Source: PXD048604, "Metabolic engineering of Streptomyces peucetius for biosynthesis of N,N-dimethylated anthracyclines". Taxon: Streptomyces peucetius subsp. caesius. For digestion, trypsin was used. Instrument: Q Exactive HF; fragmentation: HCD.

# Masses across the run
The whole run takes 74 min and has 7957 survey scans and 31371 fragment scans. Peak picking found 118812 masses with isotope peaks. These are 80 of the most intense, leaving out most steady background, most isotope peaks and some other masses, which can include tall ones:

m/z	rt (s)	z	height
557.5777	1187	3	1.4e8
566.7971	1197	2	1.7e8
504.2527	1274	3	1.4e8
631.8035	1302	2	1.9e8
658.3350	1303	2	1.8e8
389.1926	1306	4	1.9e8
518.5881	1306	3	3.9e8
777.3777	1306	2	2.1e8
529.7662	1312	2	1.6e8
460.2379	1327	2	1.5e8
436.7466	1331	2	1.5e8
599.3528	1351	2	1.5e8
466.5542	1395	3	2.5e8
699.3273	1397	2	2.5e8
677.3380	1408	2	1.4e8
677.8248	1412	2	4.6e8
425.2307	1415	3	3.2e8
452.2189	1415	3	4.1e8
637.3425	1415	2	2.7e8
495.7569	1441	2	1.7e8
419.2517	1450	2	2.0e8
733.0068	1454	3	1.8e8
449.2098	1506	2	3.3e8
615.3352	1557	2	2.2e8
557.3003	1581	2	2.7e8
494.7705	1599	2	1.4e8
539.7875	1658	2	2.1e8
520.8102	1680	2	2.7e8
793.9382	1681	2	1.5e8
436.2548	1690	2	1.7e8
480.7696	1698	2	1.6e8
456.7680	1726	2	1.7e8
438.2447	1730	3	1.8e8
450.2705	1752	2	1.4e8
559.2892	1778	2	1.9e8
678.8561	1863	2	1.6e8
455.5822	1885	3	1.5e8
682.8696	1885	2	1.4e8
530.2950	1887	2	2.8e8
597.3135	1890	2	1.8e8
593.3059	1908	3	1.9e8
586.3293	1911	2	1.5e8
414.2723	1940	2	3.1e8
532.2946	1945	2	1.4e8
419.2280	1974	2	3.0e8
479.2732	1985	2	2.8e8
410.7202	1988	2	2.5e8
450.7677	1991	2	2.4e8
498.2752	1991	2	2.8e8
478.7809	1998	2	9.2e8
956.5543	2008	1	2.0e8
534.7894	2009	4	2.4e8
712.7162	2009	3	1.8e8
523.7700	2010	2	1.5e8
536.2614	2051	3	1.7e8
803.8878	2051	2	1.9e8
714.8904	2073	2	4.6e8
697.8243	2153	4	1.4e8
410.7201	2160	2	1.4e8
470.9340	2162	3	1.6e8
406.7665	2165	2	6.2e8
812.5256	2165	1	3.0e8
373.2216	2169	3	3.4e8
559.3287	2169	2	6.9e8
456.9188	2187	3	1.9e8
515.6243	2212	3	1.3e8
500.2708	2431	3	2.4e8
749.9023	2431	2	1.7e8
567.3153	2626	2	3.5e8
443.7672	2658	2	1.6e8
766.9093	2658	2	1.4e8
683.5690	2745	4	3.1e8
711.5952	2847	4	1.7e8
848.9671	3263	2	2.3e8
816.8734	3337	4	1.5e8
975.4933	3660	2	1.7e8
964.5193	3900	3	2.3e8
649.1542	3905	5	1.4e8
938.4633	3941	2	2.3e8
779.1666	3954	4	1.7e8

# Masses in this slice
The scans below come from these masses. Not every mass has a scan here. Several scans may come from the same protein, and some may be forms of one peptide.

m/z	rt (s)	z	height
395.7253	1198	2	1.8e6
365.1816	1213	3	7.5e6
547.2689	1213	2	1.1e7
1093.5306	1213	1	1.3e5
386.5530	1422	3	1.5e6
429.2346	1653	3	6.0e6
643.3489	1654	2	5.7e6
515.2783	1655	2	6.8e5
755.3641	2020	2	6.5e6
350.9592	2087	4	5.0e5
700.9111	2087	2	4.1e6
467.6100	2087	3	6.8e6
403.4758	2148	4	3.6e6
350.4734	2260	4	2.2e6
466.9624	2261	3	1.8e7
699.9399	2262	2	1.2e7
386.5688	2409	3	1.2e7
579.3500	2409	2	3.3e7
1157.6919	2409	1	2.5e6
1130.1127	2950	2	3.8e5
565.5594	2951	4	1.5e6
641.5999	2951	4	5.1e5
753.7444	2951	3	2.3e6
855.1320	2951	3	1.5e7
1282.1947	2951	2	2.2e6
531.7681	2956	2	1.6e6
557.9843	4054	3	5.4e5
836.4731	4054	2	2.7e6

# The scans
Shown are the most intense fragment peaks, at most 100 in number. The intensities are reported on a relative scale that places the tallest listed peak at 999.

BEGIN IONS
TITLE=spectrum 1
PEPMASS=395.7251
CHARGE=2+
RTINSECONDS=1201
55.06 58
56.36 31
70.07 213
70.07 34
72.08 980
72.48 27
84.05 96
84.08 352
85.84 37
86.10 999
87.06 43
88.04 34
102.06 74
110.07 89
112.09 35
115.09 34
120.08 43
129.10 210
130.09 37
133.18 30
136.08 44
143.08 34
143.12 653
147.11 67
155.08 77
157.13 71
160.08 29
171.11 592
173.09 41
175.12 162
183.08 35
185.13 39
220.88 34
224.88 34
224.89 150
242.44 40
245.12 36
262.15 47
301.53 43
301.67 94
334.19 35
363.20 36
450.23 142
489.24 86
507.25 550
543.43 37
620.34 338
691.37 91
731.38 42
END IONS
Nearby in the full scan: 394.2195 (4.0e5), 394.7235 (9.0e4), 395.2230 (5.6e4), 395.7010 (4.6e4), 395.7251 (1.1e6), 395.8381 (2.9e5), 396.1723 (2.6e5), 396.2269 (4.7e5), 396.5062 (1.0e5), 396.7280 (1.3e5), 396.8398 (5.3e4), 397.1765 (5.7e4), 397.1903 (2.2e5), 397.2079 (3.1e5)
Peak labels: 175.12: y1 +R, 262.15: y2 +S, 363.20: y3 +T, 450.23: y4 +S, 507.25: y5 +G, 620.34: y6 +L, 691.37: y7 +A, 171.11: b2 +VA, 245.12: y2-NH3, 489.24: y5-H2O, 301.67: y6-H2O++, 143.12: a2, 157.13: internal AL-CO, 185.13: internal AL, 72.08: imm(V), 86.10: imm(L/I), 112.09: imm(R-NH3)
Ranked matches:
- VALGSTSR | confident
Protein: Chorismate dehydratase (mqnA, A0ABY6I9T3)

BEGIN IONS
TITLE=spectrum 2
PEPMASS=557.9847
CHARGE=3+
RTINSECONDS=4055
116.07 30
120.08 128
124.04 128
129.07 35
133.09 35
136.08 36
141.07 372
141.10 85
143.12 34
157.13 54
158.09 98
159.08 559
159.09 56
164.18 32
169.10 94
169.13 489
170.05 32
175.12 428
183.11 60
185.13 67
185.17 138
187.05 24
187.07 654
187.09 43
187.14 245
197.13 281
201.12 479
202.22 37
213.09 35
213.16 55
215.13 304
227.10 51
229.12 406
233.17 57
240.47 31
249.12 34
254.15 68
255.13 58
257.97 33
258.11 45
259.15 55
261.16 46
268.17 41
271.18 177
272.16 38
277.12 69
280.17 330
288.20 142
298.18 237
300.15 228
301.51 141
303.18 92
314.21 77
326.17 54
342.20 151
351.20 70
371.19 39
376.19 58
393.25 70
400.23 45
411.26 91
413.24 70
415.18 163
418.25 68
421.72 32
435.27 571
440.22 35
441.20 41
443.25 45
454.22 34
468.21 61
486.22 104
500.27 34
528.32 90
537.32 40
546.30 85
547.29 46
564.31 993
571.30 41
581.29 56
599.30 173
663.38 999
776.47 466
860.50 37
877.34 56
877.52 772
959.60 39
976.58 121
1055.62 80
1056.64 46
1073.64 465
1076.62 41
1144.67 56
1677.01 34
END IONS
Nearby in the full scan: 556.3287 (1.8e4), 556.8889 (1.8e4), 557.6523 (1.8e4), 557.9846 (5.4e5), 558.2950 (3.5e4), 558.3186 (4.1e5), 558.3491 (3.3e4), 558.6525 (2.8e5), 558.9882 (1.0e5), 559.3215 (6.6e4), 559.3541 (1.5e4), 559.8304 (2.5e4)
Peak labels: 175.12: y1 +R, 288.20: y2 +L, 435.27: y3 +F, 564.31: y4 +E, 663.38: y5 +V, 776.47: y6 +L, 877.52: y7 +T, 976.58: y8 +V, 1073.64: y9 +P, 537.32: y9++, 1144.67: y10 +A, 187.07: b2 +GE, 300.15: b3 +L, 415.18: b4 +D, 599.30: b6 +IA, 158.09: y1-NH3, 271.18: y2-NH3, 418.25: y3-NH3, 546.30: y4-H2O, 547.29: y4-NH3, 1055.62: y9-H2O, 581.29: b6-H2O, 159.08: a2, 272.16: a3, 141.10: internal AP-CO, 157.13: internal IA-CO, 169.10: internal AP, 169.13: internal PV-CO, 183.11: internal VT-H2O, 185.13: internal IA, 185.17: internal LV-CO, 197.13: internal PV, 201.12: internal VT, 213.16: internal LV, 229.12: internal LD, 233.17: internal FL-CO, 249.12: internal EF-CO, 261.16: internal FL, 268.17: internal APV, 277.12: internal EF, 280.17: internal PVT-H2O, 298.18: internal PVT, 314.21: internal VTL, 342.20: internal LDI, 376.19: internal VEF, 411.26: internal PVTL, 413.24: internal LDIA, 443.25: internal TLVE, 120.08: imm(F)
Ranked matches:
- GELDIAPVTLVEFLR | confident
Protein: Chorismate dehydratase (mqnA, A0ABY6I9T3)

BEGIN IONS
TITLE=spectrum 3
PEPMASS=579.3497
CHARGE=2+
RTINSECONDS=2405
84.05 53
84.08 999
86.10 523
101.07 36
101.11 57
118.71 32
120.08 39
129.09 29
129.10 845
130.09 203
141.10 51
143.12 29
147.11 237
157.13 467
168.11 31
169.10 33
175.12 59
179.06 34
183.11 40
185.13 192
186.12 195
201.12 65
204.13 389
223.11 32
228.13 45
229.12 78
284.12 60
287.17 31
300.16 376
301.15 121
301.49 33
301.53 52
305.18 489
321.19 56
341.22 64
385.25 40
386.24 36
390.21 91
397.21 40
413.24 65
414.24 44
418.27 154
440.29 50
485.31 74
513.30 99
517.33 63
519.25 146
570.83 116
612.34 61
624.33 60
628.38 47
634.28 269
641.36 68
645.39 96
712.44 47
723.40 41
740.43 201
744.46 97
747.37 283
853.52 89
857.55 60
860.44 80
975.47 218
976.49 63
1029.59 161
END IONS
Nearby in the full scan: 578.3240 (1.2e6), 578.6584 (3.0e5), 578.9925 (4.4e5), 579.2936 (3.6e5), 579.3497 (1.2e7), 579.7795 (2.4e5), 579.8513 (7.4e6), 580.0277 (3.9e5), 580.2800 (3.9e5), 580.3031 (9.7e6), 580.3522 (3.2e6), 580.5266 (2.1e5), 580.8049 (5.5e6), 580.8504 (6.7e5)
Peak labels: 147.11: y1 +K, 204.13: y2 +G, 305.18: y3 +T, 418.27: y4 +I, 517.33: y5 +V, 645.39: y6 +Q, 744.46: y7 +V, 857.55: y8 +L, 1029.59: y10 +GD, 186.12: b2 +KG, 301.15: b3 +D, 414.24: b4 +L, 513.30: b5 +V, 641.36: b6 +Q, 321.19: b6++, 740.43: b7 +V, 853.52: b8 +I, 129.10: y1-H2O, 130.09: y1-NH3, 287.17: y3-H2O, 168.11: b2-H2O, 169.10: b2-NH3, 284.12: b3-NH3, 397.21: b4-NH3, 624.33: b6-NH3, 723.40: b7-NH3, 101.11: a1, 386.24: a4, 485.31: a5, 570.83: parent-NH3++, 201.12: internal DL-CO, 228.13: internal VQ, 229.12: internal DL, 341.22: internal LVQ, 84.05: imm(Q-NH3), 84.08: imm(K-NH3), 86.10: imm(L/I), 101.07: imm(Q)
Ranked matches:
- KGDLVQVITGK | confident
Protein: Large ribosomal subunit protein uL24 (rplX, A0ABY6IDG6)

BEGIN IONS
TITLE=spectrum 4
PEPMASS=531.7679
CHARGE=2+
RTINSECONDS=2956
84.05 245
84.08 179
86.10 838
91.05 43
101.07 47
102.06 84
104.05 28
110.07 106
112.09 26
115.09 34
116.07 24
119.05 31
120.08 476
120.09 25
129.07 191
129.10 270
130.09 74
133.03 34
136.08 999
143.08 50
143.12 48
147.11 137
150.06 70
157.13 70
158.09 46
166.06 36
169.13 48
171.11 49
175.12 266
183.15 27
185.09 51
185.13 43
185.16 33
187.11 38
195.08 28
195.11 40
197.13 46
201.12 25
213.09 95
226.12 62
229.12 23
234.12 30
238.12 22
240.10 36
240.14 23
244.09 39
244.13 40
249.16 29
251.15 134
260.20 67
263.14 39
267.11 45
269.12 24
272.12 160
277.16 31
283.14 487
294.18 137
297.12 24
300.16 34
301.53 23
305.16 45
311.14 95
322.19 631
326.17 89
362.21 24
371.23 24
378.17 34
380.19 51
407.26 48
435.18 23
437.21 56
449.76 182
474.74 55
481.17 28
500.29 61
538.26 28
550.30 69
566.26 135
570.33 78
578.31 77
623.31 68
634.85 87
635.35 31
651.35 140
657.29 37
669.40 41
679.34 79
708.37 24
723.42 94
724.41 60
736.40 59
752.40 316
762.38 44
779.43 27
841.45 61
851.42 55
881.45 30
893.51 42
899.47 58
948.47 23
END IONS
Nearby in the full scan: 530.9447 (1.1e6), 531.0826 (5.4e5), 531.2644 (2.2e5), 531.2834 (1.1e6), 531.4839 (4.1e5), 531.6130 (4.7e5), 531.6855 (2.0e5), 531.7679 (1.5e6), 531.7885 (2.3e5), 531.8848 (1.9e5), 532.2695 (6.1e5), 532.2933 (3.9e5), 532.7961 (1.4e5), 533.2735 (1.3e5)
Peak labels: 175.12: y1 +R, 322.19: y2 +F, 437.21: y3 +D, 550.30: y4 +L, 651.35: y5 +T, 326.17: y5++, 752.40: y6 +T, 899.47: y7 +F, 311.14: b2 +YF, 158.09: y1-NH3, 305.16: y2-NH3, 881.45: y7-H2O, 283.14: a2, 201.12: internal LD-CO, 229.12: internal LD, 86.10: imm(L/I), 112.09: imm(R-NH3), 120.08: imm(F), 136.08: imm(Y)
Ranked matches:
- YFTTLDFR | confident
Protein: Chorismate dehydratase (mqnA, A0ABY6I9T3)
Likely interfering peptide: LHEEGIAGDVYLFK, 3+, precursor 530.95. Ions: 147.11: y1, 251.15: b2, 294.18: y2, 380.19: b3, 407.26: y3, 566.26: b5, 570.33: y4, 669.40: y5, 679.34: b6, 841.45: y7

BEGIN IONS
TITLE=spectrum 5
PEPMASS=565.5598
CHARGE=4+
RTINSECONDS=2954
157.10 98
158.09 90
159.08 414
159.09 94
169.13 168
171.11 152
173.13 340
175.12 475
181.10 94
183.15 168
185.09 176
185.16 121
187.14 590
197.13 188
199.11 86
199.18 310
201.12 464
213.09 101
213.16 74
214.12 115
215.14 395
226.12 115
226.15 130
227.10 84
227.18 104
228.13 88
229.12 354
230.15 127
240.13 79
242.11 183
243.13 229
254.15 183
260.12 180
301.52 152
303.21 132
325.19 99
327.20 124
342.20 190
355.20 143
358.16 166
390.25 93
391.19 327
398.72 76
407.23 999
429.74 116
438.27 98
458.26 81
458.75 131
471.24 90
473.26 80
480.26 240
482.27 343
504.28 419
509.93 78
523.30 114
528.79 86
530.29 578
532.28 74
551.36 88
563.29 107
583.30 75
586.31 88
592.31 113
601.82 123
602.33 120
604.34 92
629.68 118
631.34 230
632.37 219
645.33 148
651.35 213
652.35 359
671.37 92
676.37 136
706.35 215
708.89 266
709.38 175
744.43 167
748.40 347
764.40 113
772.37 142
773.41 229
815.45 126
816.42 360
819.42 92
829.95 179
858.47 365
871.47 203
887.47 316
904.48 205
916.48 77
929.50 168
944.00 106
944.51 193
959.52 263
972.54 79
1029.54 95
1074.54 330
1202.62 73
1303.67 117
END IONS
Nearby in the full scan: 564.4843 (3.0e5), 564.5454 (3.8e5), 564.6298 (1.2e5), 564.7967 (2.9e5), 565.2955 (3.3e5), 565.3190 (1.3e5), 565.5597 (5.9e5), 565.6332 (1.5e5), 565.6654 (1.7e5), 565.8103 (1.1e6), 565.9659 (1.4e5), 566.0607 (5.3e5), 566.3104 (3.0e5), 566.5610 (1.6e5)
Peak labels: 175.12: y1 +R, 391.19: y3 +SE, 504.28: y4 +L, 632.37: y5 +K, 858.47: y7 +PE, 429.74: y7++, 959.52: y8 +T, 480.26: y8++, 1074.54: y9 +D, 601.82: y10++ +K, 1303.67: y11 +T, 652.35: y11++, 708.89: y12++ +L, 773.41: y13++ +E, 829.95: y14++ +L, 887.47: y15++ +D, 944.00: y16++ +L, 629.68: y16+++, 159.08: b2 +TG, 260.12: b3 +T, 158.09: y1-NH3, 764.40: y13-H2O++, 242.11: b3-H2O, 355.20: b4-H2O, 583.30: b6-H2O, 342.20: internal LLD, 358.16: internal DLE, 471.24: internal LDLE
Ranked matches:
- TGTLLDLELTKDTPEKLSER | confident
Protein: Chorismate dehydratase (mqnA, A0ABY6I9T3)

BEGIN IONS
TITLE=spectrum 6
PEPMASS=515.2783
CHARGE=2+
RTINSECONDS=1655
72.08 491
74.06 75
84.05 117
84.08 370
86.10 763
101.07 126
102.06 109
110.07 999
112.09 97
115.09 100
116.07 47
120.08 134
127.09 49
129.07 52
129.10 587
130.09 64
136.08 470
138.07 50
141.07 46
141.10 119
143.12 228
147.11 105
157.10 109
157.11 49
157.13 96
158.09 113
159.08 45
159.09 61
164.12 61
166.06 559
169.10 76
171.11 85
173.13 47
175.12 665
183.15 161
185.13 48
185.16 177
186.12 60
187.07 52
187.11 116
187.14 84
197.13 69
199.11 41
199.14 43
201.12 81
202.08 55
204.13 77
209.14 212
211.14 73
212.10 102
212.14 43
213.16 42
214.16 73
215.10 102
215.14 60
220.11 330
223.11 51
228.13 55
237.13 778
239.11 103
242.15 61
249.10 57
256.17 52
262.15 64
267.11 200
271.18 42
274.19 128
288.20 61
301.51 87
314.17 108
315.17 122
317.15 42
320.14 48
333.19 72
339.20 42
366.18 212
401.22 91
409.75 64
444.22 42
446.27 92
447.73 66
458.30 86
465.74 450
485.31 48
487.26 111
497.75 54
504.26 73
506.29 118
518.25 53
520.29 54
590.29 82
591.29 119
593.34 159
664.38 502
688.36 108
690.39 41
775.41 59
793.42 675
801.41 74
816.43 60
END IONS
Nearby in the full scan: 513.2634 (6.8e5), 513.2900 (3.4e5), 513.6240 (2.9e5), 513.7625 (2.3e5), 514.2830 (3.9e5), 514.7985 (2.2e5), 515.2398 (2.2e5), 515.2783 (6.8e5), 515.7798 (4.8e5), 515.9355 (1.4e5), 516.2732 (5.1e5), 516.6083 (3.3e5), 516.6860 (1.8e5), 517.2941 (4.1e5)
Peak labels: 175.12: y1 +R, 262.15: y2 +S, 333.19: y3 +A, 446.27: y4 +L, 593.34: y5 +F, 664.38: y6 +A, 793.42: y7 +E, 465.74: y8++ +H, 237.13: b2 +VH, 366.18: b3 +E, 157.11: y1-H2O, 158.09: y1-NH3, 775.41: y7-H2O, 209.14: a2, 141.07: internal AS-H2O, 157.13: internal LA-CO, 159.08: internal AS, 185.13: internal LA, 239.11: internal HE-CO, 249.10: internal HE-H2O, 267.11: internal HE, 72.08: imm(V), 84.05: imm(E-H2O), 86.10: imm(L/I), 102.06: imm(E), 110.07: imm(H), 112.09: imm(R-NH3), 120.08: imm(F)
Ranked matches:
- VHEAFLASR | confident
Protein: Chorismate dehydratase (mqnA, A0ABY6I9T3)

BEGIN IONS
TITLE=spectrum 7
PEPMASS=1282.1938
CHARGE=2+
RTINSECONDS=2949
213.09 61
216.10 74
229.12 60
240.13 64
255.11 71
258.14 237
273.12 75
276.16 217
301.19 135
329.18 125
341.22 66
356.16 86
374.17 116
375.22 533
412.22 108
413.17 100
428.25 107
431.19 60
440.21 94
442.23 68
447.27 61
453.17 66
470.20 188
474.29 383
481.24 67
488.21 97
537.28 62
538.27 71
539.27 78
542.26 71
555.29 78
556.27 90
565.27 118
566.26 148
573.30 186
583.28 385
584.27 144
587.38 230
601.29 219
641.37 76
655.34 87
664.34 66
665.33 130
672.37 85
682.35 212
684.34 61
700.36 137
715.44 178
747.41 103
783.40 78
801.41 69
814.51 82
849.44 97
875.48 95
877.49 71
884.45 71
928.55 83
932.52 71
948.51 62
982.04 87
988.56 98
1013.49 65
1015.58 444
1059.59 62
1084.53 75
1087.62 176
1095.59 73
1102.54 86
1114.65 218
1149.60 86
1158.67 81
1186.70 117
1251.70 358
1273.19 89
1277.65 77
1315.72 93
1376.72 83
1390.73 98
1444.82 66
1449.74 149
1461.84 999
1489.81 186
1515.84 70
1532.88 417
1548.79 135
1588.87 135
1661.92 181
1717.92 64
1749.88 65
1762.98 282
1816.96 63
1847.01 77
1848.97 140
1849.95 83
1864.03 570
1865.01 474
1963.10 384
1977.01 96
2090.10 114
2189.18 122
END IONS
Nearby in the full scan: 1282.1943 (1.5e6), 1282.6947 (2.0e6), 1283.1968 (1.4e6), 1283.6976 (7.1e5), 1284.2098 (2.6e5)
Peak labels: 276.16: y2 +EK, 375.22: y3 +V, 474.29: y4 +V, 587.38: y5 +L, 715.44: y6 +Q, 814.51: y7 +V, 928.55: y8 +N, 1015.58: y9 +S, 1114.65: y10 +V, 1251.70: y11 +H, 1461.84: y13 +PI, 1532.88: y14 +A, 1661.92: y15 +E, 1762.98: y16 +T, 1864.03: y17 +T, 932.52: y17++, 1963.10: y18 +V, 982.04: y18++, 273.12: b3 +GSQ, 374.17: b4 +T, 431.19: b5 +G, 488.21: b6 +G, 601.29: b7 +I, 700.36: b8 +V, 801.41: b9 +T, 1102.54: b12 +TEA, 1449.74: b15 +PIH, 1548.79: b16 +V, 1749.88: b18 +SN, 1848.97: b19 +V, 1977.01: b20 +Q, 2090.10: b21 +L, 2189.18: b22 +V, 258.14: y2-H2O, 1444.82: y13-NH3, 1515.84: y14-NH3, 1847.01: y17-NH3, 255.11: b3-H2O, 356.16: b4-H2O, 413.17: b5-H2O, 470.20: b6-H2O, 583.28: b7-H2O, 584.27: b7-NH3, 682.35: b8-H2O, 783.40: b9-H2O, 884.45: b10-H2O, 1013.49: b11-H2O, 1084.53: b12-H2O, 573.30: a7, 1273.19: parent-H2O++, 216.10: internal SQ, 229.12: internal VE, 329.18: internal TGGI, 341.22: internal VQL, 447.27: internal PIHV
Ranked matches:
- GSQTGGIVTTEAPIHVSNVQLVVEK | confident
Protein: Large ribosomal subunit protein uL24 (rplX, A0ABY6IDG6)

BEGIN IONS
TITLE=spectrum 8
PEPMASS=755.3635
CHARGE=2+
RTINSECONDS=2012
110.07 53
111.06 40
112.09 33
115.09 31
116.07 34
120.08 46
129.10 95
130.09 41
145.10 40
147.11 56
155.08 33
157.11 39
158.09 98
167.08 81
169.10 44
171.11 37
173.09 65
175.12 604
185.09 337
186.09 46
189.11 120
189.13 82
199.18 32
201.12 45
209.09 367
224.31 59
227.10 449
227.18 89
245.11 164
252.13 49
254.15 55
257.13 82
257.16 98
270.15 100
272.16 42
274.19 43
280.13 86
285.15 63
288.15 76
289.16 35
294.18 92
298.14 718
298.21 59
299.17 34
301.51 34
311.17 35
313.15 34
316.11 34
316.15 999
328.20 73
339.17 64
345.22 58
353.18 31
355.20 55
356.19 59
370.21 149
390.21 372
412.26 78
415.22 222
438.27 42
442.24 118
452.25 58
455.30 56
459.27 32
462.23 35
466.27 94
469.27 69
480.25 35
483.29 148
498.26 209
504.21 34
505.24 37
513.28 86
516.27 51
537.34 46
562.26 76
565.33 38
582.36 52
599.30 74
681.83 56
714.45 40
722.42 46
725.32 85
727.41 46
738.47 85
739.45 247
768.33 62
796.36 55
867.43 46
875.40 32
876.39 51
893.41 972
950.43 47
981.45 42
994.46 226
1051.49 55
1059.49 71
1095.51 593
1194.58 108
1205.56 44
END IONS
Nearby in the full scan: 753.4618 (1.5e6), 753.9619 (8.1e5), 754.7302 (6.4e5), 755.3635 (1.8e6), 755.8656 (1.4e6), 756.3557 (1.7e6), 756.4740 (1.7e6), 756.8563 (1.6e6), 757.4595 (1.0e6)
Peak labels: 175.12: y1 +R, 289.16: y3 +GG, 390.21: y4 +T, 505.24: y5 +D, 562.26: y6 +G, 725.32: y7 +Y, 796.36: y8 +A, 893.41: y9 +P, 994.46: y10 +T, 1095.51: y11 +T, 1194.58: y12 +V, 245.11: b2 +[+42.0106]-TT, 316.15: b3 +A, 415.22: b4 +V, 516.27: b5 +T, 157.11: y1-H2O, 158.09: y1-NH3, 875.40: y9-H2O, 876.39: y9-NH3, 227.10: b2-H2O, 298.14: b3-H2O, 498.26: b5-H2O, 599.30: b6-H2O, 116.07: a1, 288.15: a3, 145.10: internal TA-CO, 155.08: internal TA-H2O, 169.10: internal PA, 171.11: internal AV, 173.09: internal TA, 201.12: internal VT, 252.13: internal TPA-H2O, 254.15: internal TAV-H2O, 270.15: internal TPA, 272.16: internal TAV, 504.21: internal PAYGD, 112.09: imm(R-NH3)
Ranked matches:
- [+42.0106]-TTAVTTPAYGDTGGR | confident

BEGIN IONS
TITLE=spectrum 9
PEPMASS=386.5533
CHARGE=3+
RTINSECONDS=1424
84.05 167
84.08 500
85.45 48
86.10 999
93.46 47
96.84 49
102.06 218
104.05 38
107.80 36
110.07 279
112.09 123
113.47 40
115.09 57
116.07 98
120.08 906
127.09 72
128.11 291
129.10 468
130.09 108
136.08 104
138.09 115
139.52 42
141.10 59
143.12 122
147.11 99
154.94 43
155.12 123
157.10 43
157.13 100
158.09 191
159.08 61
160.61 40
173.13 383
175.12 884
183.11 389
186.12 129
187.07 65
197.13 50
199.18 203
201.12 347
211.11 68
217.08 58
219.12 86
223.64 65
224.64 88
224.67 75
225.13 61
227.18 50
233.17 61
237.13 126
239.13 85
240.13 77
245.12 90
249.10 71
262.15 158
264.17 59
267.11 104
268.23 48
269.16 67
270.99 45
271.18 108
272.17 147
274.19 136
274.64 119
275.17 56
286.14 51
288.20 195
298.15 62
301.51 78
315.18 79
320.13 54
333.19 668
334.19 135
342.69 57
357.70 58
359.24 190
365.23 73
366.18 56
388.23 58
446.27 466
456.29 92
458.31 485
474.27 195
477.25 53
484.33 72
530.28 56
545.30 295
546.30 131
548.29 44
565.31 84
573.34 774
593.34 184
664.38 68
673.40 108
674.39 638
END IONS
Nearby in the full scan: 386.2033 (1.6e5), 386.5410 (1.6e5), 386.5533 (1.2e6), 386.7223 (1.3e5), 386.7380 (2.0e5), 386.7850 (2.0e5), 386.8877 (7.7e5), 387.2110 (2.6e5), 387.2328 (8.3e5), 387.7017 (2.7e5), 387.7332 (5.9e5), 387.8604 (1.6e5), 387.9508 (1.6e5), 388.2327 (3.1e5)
Relative to scan 6, the neutral mass is about 128.10 Da heavier. The peaks in common include scan 6's y1, y2, y3, y4, y5 and y6. Moved by the same mass: scan 6's b2 to 365.23 (b3 here).
Peak labels: 175.12: y1 +R, 262.15: y2 +S, 333.19: y3 +A, 446.27: y4 +L, 223.64: y4++, 593.34: y5 +F, 664.38: y6 +A, 365.23: b3 +KVH, 565.31: b5 +EA, 158.09: y1-NH3, 245.12: y2-NH3, 315.18: y3-H2O, 477.25: b4-NH3, 239.13: b4-NH3++, 548.29: b5-NH3, 274.64: b5-NH3++, 366.18: internal VHE, 84.05: imm(E-H2O), 84.08: imm(K-NH3), 86.10: imm(L/I), 102.06: imm(E), 110.07: imm(H), 112.09: imm(R-NH3), 120.08: imm(F)
Ranked matches:
- KVHEAFLASR | confident
Protein: Chorismate dehydratase (mqnA, A0ABY6I9T3)

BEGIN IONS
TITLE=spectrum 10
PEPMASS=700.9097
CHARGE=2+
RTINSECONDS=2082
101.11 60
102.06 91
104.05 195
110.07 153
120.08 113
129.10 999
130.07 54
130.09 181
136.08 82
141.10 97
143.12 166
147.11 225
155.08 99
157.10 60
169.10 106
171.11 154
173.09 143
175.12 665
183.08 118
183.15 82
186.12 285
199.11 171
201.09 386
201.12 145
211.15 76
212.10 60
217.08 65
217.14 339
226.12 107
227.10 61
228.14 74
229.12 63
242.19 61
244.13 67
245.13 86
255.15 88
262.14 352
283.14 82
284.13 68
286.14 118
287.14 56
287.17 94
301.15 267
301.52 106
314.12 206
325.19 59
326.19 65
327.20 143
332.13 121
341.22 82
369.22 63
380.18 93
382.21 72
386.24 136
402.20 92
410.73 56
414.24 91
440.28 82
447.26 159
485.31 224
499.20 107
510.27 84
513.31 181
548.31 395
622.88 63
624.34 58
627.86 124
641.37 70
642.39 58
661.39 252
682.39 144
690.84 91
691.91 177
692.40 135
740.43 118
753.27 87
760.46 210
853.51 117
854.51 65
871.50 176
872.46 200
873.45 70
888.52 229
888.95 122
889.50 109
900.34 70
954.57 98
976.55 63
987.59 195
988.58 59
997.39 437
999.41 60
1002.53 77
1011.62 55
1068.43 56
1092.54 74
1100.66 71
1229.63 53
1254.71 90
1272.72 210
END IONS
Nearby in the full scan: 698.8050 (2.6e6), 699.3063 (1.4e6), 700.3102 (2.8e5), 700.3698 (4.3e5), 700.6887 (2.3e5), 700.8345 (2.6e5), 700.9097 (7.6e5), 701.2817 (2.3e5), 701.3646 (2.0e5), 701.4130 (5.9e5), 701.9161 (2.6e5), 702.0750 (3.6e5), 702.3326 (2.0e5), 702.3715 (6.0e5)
Compared with scan 3, the neutral mass is about 243.12 Da heavier. The peaks in common include that scan's b2, b3, b4, b5, b6, b7, b8 and y1. Moved by the same mass: that scan's y2 to 447.26 (y4 here), y3 to 548.31 (y5 here), y4 to 661.39 (y6 here), y5 to 760.46 (y7 here), y6 to 888.52 (y8 here).
Peak labels: 147.11: y1 +K, 262.14: y2 +D, 447.26: y4 +GK, 548.31: y5 +T, 661.39: y6 +I, 760.46: y7 +V, 888.52: y8 +Q, 987.59: y9 +V, 1100.66: y10 +L, 1272.72: y12 +GD, 186.12: b2 +KG, 301.15: b3 +D, 414.24: b4 +L, 513.31: b5 +V, 641.37: b6 +Q, 740.43: b7 +V, 853.51: b8 +I, 954.57: b9 +T, 1254.71: b12 +GKD, 627.86: b12++, 129.10: y1-H2O, 130.09: y1-NH3, 244.13: y2-H2O, 169.10: b2-NH3, 283.14: b3-H2O, 284.13: b3-NH3, 624.34: b6-NH3, 101.11: a1, 386.24: a4, 485.31: a5, 691.91: parent-H2O++, 692.40: parent-NH3++, 286.14: internal GDL, 287.17: internal TGK, 341.22: internal LVQ, 402.20: internal TGKD
Ranked matches:
- KGDLVQVITGKDK | confident
Protein: Large ribosomal subunit protein uL24 (rplX, A0ABY6IDG6)

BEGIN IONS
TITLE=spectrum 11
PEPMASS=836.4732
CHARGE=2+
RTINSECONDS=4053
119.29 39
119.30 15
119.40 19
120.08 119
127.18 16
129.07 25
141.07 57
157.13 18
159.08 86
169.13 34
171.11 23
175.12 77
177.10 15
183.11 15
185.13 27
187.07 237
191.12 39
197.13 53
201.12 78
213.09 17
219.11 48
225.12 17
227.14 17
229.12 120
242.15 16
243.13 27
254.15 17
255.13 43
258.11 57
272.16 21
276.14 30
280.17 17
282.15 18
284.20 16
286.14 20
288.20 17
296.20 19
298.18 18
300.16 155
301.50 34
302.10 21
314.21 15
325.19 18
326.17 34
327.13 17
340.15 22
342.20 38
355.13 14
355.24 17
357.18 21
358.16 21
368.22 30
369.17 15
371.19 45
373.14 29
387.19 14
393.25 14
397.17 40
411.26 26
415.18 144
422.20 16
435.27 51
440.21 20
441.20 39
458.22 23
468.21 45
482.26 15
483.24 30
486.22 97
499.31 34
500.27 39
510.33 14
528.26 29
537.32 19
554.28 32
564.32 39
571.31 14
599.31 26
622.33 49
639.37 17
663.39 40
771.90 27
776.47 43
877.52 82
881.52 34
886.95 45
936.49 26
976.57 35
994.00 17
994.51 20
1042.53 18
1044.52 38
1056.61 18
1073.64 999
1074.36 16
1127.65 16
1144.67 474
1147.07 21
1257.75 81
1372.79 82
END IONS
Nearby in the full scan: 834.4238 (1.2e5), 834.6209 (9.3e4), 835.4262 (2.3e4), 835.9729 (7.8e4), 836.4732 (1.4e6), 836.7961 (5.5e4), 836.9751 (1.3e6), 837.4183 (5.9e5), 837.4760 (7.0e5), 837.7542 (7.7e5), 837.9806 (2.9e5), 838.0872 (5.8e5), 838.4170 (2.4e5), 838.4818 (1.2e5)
Same neutral mass as scan 2, in a different charge state and at about the same time. Recurring here: scan 2's y4, y5, y6, y7, y8, y9, y9++ and y10.
Peak labels: 175.12: y1 +R, 288.20: y2 +L, 435.27: y3 +F, 564.32: y4 +E, 663.39: y5 +V, 776.47: y6 +L, 877.52: y7 +T, 976.57: y8 +V, 1073.64: y9 +P, 537.32: y9++, 1144.67: y10 +A, 1257.75: y11 +I, 1372.79: y12 +D, 187.07: b2 +GE, 300.16: b3 +L, 415.18: b4 +D, 528.26: b5 +I, 599.31: b6 +A, 1056.61: y9-NH3, 1127.65: y10-NH3, 282.15: b3-H2O, 397.17: b4-H2O, 159.08: a2, 272.16: a3, 387.19: a4, 500.27: a5, 571.31: a6, 157.13: internal IA-CO, 169.13: internal PV-CO, 183.11: internal VT-H2O, 185.13: internal IA, 197.13: internal PV, 201.12: internal VT, 225.12: internal EL-H2O, 229.12: internal LD, 243.13: internal EL, 280.17: internal PVT-H2O, 296.20: internal VTL-H2O, 298.18: internal PVT, 314.21: internal VTL, 340.15: internal ELD-H2O, 342.20: internal LDI, 358.16: internal ELD, 411.26: internal PVTL, 510.33: internal PVTLV, 639.37: internal PVTLVE, 120.08: imm(F)
Ranked matches:
- GELDIAPVTLVEFLR | confident
Protein: Chorismate dehydratase (mqnA, A0ABY6I9T3)

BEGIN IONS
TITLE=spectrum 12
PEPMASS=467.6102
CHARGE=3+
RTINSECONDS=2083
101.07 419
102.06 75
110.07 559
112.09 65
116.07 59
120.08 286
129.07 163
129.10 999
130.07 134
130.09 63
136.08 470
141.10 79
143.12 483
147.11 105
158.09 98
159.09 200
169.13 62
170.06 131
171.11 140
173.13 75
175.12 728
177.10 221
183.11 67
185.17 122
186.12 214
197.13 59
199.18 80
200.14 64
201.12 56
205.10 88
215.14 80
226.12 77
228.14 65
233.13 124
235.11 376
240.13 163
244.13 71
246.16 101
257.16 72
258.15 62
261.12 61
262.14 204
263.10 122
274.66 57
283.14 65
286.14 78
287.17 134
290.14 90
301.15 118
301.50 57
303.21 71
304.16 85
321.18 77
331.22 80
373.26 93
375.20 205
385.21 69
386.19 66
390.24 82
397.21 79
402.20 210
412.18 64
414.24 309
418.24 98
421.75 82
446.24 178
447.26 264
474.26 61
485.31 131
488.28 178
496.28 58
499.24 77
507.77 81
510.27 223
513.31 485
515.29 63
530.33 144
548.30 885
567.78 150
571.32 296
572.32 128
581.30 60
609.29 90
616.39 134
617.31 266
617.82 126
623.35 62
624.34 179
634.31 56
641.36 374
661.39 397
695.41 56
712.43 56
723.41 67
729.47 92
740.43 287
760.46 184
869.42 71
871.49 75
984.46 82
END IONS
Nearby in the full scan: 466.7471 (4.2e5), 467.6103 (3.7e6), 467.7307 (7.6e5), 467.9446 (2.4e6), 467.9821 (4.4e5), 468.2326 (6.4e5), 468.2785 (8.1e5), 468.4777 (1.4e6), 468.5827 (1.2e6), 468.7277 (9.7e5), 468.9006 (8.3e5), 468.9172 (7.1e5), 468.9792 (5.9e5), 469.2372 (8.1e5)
The same neutral mass as scan 10, in a different charge state and at about the same time. Recurring here: that scan's b6, b7, y1, y2, y4, y5, y6 and y7.
Peak labels: 147.11: y1 +K, 262.14: y2 +D, 390.24: y3 +K, 447.26: y4 +G, 548.30: y5 +T, 274.66: y5++, 661.39: y6 +I, 760.46: y7 +V, 186.12: b2 +KG, 301.15: b3 +D, 414.24: b4 +L, 513.31: b5 +V, 257.16: b5++, 641.36: b6 +Q, 321.18: b6++, 740.43: b7 +V, 129.10: y1-H2O, 130.09: y1-NH3, 244.13: y2-H2O, 871.49: y8-NH3, 283.14: b3-H2O, 397.21: b4-NH3, 496.28: b5-NH3, 623.35: b6-H2O, 624.34: b6-NH3, 723.41: b7-NH3, 485.31: a5, 712.43: a7, 286.14: internal GDL, 287.17: internal TGK, 385.21: internal GDLV, 402.20: internal TGKD, 101.07: imm(Q)
Ranked matches:
- KGDLVQVITGKDK | confident
Protein: Large ribosomal subunit protein uL24 (rplX, A0ABY6IDG6)

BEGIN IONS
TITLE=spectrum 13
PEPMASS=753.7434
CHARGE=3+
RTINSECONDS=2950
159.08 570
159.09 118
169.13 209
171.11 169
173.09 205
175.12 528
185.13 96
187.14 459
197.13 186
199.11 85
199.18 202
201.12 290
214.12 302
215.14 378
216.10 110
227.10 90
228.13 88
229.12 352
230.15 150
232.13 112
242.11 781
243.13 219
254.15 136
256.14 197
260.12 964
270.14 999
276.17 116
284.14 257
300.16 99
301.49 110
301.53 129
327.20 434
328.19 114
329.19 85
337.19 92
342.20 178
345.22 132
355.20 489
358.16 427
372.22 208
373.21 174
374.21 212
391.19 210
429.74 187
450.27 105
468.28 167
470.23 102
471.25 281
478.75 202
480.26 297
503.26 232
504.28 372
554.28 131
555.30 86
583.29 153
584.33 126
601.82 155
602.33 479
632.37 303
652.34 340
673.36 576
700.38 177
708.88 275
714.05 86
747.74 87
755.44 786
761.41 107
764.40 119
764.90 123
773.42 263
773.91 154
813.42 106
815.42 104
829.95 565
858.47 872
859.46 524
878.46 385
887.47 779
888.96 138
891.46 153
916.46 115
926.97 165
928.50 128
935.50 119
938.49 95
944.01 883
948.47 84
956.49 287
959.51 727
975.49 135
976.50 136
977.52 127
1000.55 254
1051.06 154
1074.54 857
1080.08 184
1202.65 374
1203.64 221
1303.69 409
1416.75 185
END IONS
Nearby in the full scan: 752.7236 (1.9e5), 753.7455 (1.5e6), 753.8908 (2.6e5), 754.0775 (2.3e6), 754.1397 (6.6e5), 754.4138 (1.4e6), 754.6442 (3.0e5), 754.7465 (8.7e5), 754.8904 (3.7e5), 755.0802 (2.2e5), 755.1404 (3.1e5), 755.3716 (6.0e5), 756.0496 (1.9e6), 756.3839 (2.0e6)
Same neutral mass as scan 5, at another charge and at about the same time. Recurring here: that scan's y10++, y11, y11++, y12++, y13++, y14++, y15++ and y16++.
Peak labels: 175.12: y1 +R, 391.19: y3 +SE, 504.28: y4 +L, 632.37: y5 +K, 761.41: y6 +E, 858.47: y7 +P, 429.74: y7++, 959.51: y8 +T, 480.26: y8++, 1074.54: y9 +D, 1202.65: y10 +K, 601.82: y10++, 1303.69: y11 +T, 652.34: y11++, 1416.75: y12 +L, 708.88: y12++, 773.42: y13++ +E, 829.95: y14++ +L, 887.47: y15++ +D, 944.01: y16++ +L, 1000.55: y17++ +L, 1051.06: y18++ +T, 159.08: b2 +TG, 260.12: b3 +T, 373.21: b4 +L, 878.46: b16++, 700.38: y12-NH3++, 764.40: y13-H2O++, 764.90: y13-NH3++, 935.50: y16-NH3++, 242.11: b3-H2O, 355.20: b4-H2O, 468.28: b5-H2O, 584.33: b11-H2O++, 232.13: a3, 747.74: parent-H2O+++, 171.11: internal TP-CO, 187.14: internal TL-CO, 197.13: internal TL-H2O, 199.11: internal TP, 201.12: internal LS, 215.14: internal TL, 227.10: internal PE, 229.12: internal LD, 230.15: internal TK, 243.13: internal LE, 342.20: internal LLD, 358.16: internal DLE, 471.25: internal LDLE
Ranked matches:
- TGTLLDLELTKDTPEKLSER | confident
Protein: Chorismate dehydratase (mqnA, A0ABY6I9T3)

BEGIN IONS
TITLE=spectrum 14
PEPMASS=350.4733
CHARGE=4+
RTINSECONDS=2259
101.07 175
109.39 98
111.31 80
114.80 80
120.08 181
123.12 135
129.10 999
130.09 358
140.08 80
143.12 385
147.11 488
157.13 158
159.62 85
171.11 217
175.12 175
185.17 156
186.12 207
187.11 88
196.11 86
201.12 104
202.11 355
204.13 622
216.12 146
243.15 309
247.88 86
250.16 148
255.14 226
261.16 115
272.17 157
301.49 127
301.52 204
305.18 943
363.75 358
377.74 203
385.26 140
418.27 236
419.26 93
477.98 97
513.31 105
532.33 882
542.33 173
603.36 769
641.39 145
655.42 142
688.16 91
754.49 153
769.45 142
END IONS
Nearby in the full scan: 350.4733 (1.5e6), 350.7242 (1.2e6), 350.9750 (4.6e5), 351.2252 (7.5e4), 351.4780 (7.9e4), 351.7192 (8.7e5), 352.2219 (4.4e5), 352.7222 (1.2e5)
Relative to scan 3, the neutral mass is about 241.18 Da heavier. Shared peaks include scan 3's y1, y2, y3 and y4. Shifted by that mass: scan 3's b3 to 542.33 (b5 here), b4 to 655.42 (b6 here), b5 to 754.49 (b7 here).
Peak labels: 147.11: y1 +K, 204.13: y2 +G, 305.18: y3 +T, 418.27: y4 +I, 542.33: b5, 655.42: b6 +L, 754.49: b7 +V, 377.74: b7++, 129.10: y1-H2O, 130.09: y1-NH3, 186.12: y2-H2O, 187.11: y2-NH3, 201.12: y4-NH3++, 101.07: imm(Q)
Ranked matches:
- IKKGDLVQVITGK | confident
Protein: Large ribosomal subunit protein uL24 (rplX, A0ABY6IDG6)

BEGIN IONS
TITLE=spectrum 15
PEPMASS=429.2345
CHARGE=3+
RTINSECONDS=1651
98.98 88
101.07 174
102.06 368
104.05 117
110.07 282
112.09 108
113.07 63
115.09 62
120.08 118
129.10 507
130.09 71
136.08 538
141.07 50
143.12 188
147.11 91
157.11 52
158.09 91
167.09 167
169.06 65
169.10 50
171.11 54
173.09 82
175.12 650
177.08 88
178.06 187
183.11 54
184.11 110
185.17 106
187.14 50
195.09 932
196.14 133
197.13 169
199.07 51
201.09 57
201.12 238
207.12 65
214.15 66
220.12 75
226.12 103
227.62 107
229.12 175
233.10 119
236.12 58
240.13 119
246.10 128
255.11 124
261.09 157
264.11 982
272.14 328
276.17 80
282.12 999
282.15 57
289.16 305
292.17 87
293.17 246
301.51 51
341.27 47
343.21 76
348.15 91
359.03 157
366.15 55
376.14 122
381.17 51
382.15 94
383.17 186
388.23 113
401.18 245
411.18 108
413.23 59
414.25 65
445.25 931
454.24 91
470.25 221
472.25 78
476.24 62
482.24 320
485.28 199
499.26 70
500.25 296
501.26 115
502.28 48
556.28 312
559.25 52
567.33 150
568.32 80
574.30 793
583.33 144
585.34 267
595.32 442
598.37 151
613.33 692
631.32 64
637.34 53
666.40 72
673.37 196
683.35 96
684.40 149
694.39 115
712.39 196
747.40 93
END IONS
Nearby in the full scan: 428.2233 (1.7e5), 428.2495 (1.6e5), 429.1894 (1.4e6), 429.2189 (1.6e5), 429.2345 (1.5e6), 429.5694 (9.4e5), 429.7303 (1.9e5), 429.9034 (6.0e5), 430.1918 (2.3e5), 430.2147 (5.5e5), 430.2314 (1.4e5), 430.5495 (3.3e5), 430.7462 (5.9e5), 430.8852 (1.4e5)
Peak labels: 175.12: y1 +R, 289.16: y2 +N, 388.23: y3 +V, 445.25: y4 +G, 574.30: y5 +E, 673.37: y6 +V, 401.18: b3 +EDR, 500.25: b4 +V, 613.33: b5 +L, 712.39: b6 +V, 157.11: y1-H2O, 158.09: y1-NH3, 272.14: y2-NH3, 482.24: b4-H2O, 595.32: b5-H2O, 694.39: b6-H2O, 102.06: a1, 472.25: a4, 585.34: a5, 684.40: a6, 112.09: imm(R-NH3)
Ranked matches:
- EDRVLVEGVNR | confident
Protein: Large ribosomal subunit protein uL24 (rplX, A0ABY6IDG6)

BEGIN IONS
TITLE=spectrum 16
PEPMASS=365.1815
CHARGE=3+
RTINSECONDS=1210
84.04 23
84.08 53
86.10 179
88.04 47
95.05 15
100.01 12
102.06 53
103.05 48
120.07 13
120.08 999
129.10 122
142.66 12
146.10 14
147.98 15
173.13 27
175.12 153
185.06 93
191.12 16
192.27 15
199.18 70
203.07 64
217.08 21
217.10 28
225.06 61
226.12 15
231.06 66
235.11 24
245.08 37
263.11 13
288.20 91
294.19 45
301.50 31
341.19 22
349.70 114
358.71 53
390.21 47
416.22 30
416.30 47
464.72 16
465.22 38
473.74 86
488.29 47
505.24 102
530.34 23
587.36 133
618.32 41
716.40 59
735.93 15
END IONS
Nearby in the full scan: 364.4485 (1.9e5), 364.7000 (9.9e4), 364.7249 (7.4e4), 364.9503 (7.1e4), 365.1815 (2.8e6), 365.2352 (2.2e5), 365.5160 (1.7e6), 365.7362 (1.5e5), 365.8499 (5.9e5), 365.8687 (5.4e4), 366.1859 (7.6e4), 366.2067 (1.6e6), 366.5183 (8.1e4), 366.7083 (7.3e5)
Peak labels: 175.12: y1 +R, 288.20: y2 +I, 416.30: y3 +K, 530.34: y4 +N, 587.36: y5 +G, 294.19: y5++, 716.40: y6 +E, 358.71: y6++, 416.22: y7++ +D, 473.74: y8++ +D, 263.11: b2 +FD, 349.70: y6-H2O++, 464.72: y8-H2O++, 465.22: y8-NH3++, 235.11: a2, 203.07: internal DD-CO, 231.06: internal DD, 245.08: internal DE, 84.04: imm(E-H2O), 84.08: imm(K-NH3), 86.10: imm(L/I), 88.04: imm(D), 102.06: imm(E), 120.08: imm(F)
Ranked matches:
- FDDEGNKIR | confident
Protein: Large ribosomal subunit protein uL24 (rplX, A0ABY6IDG6)

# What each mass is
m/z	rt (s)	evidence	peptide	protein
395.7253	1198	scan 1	VALGSTSR	mqnA
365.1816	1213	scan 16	FDDEGNKIR	rplX
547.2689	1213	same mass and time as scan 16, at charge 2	FDDEGNKIR	rplX
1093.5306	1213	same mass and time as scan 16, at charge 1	FDDEGNKIR	rplX
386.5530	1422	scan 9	KVHEAFLASR	mqnA
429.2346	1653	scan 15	EDRVLVEGVNR	rplX
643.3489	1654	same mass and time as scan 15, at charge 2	EDRVLVEGVNR	rplX
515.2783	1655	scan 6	VHEAFLASR	mqnA
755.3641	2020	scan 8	[+42.0106]-TTAVTTPAYGDTGGR	-
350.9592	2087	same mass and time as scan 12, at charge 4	KGDLVQVITGKDK	rplX
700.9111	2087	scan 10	KGDLVQVITGKDK	rplX
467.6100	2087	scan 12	KGDLVQVITGKDK	rplX
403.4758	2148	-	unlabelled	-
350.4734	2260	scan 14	IKKGDLVQVITGK	rplX
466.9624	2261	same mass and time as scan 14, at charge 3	IKKGDLVQVITGK	rplX
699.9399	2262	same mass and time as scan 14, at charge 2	IKKGDLVQVITGK	rplX
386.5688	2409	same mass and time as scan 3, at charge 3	KGDLVQVITGK	rplX
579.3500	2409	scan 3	KGDLVQVITGK	rplX
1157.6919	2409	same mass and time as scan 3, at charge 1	KGDLVQVITGK	rplX
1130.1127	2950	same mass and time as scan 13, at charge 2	TGTLLDLELTKDTPEKLSER	mqnA
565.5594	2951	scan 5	TGTLLDLELTKDTPEKLSER	mqnA
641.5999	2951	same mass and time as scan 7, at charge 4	GSQTGGIVTTEAPIHVSNVQLVVEK	rplX
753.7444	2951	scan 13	TGTLLDLELTKDTPEKLSER	mqnA
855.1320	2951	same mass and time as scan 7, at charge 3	GSQTGGIVTTEAPIHVSNVQLVVEK	rplX
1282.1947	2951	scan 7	GSQTGGIVTTEAPIHVSNVQLVVEK	rplX
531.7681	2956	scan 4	YFTTLDFR	mqnA
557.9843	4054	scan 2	GELDIAPVTLVEFLR	mqnA
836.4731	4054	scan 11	GELDIAPVTLVEFLR	mqnA

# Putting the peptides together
- Scans 1, 2, 4, 5, 6, 9, 11 and 13: 6 peptides of Chorismate dehydratase (mqnA, A0ABY6I9T3). These scans cover residues 37-56, 60-74, 112-119, 214-223 and 251-258 of its 297 residues.
- Scans 3, 7, 10, 12, 14, 15 and 16: 6 peptides of Large ribosomal subunit protein uL24 (rplX, A0ABY6IDG6). These scans cover residues 3-17, 30-40, 53-77 and 90-98 of its 107 residues.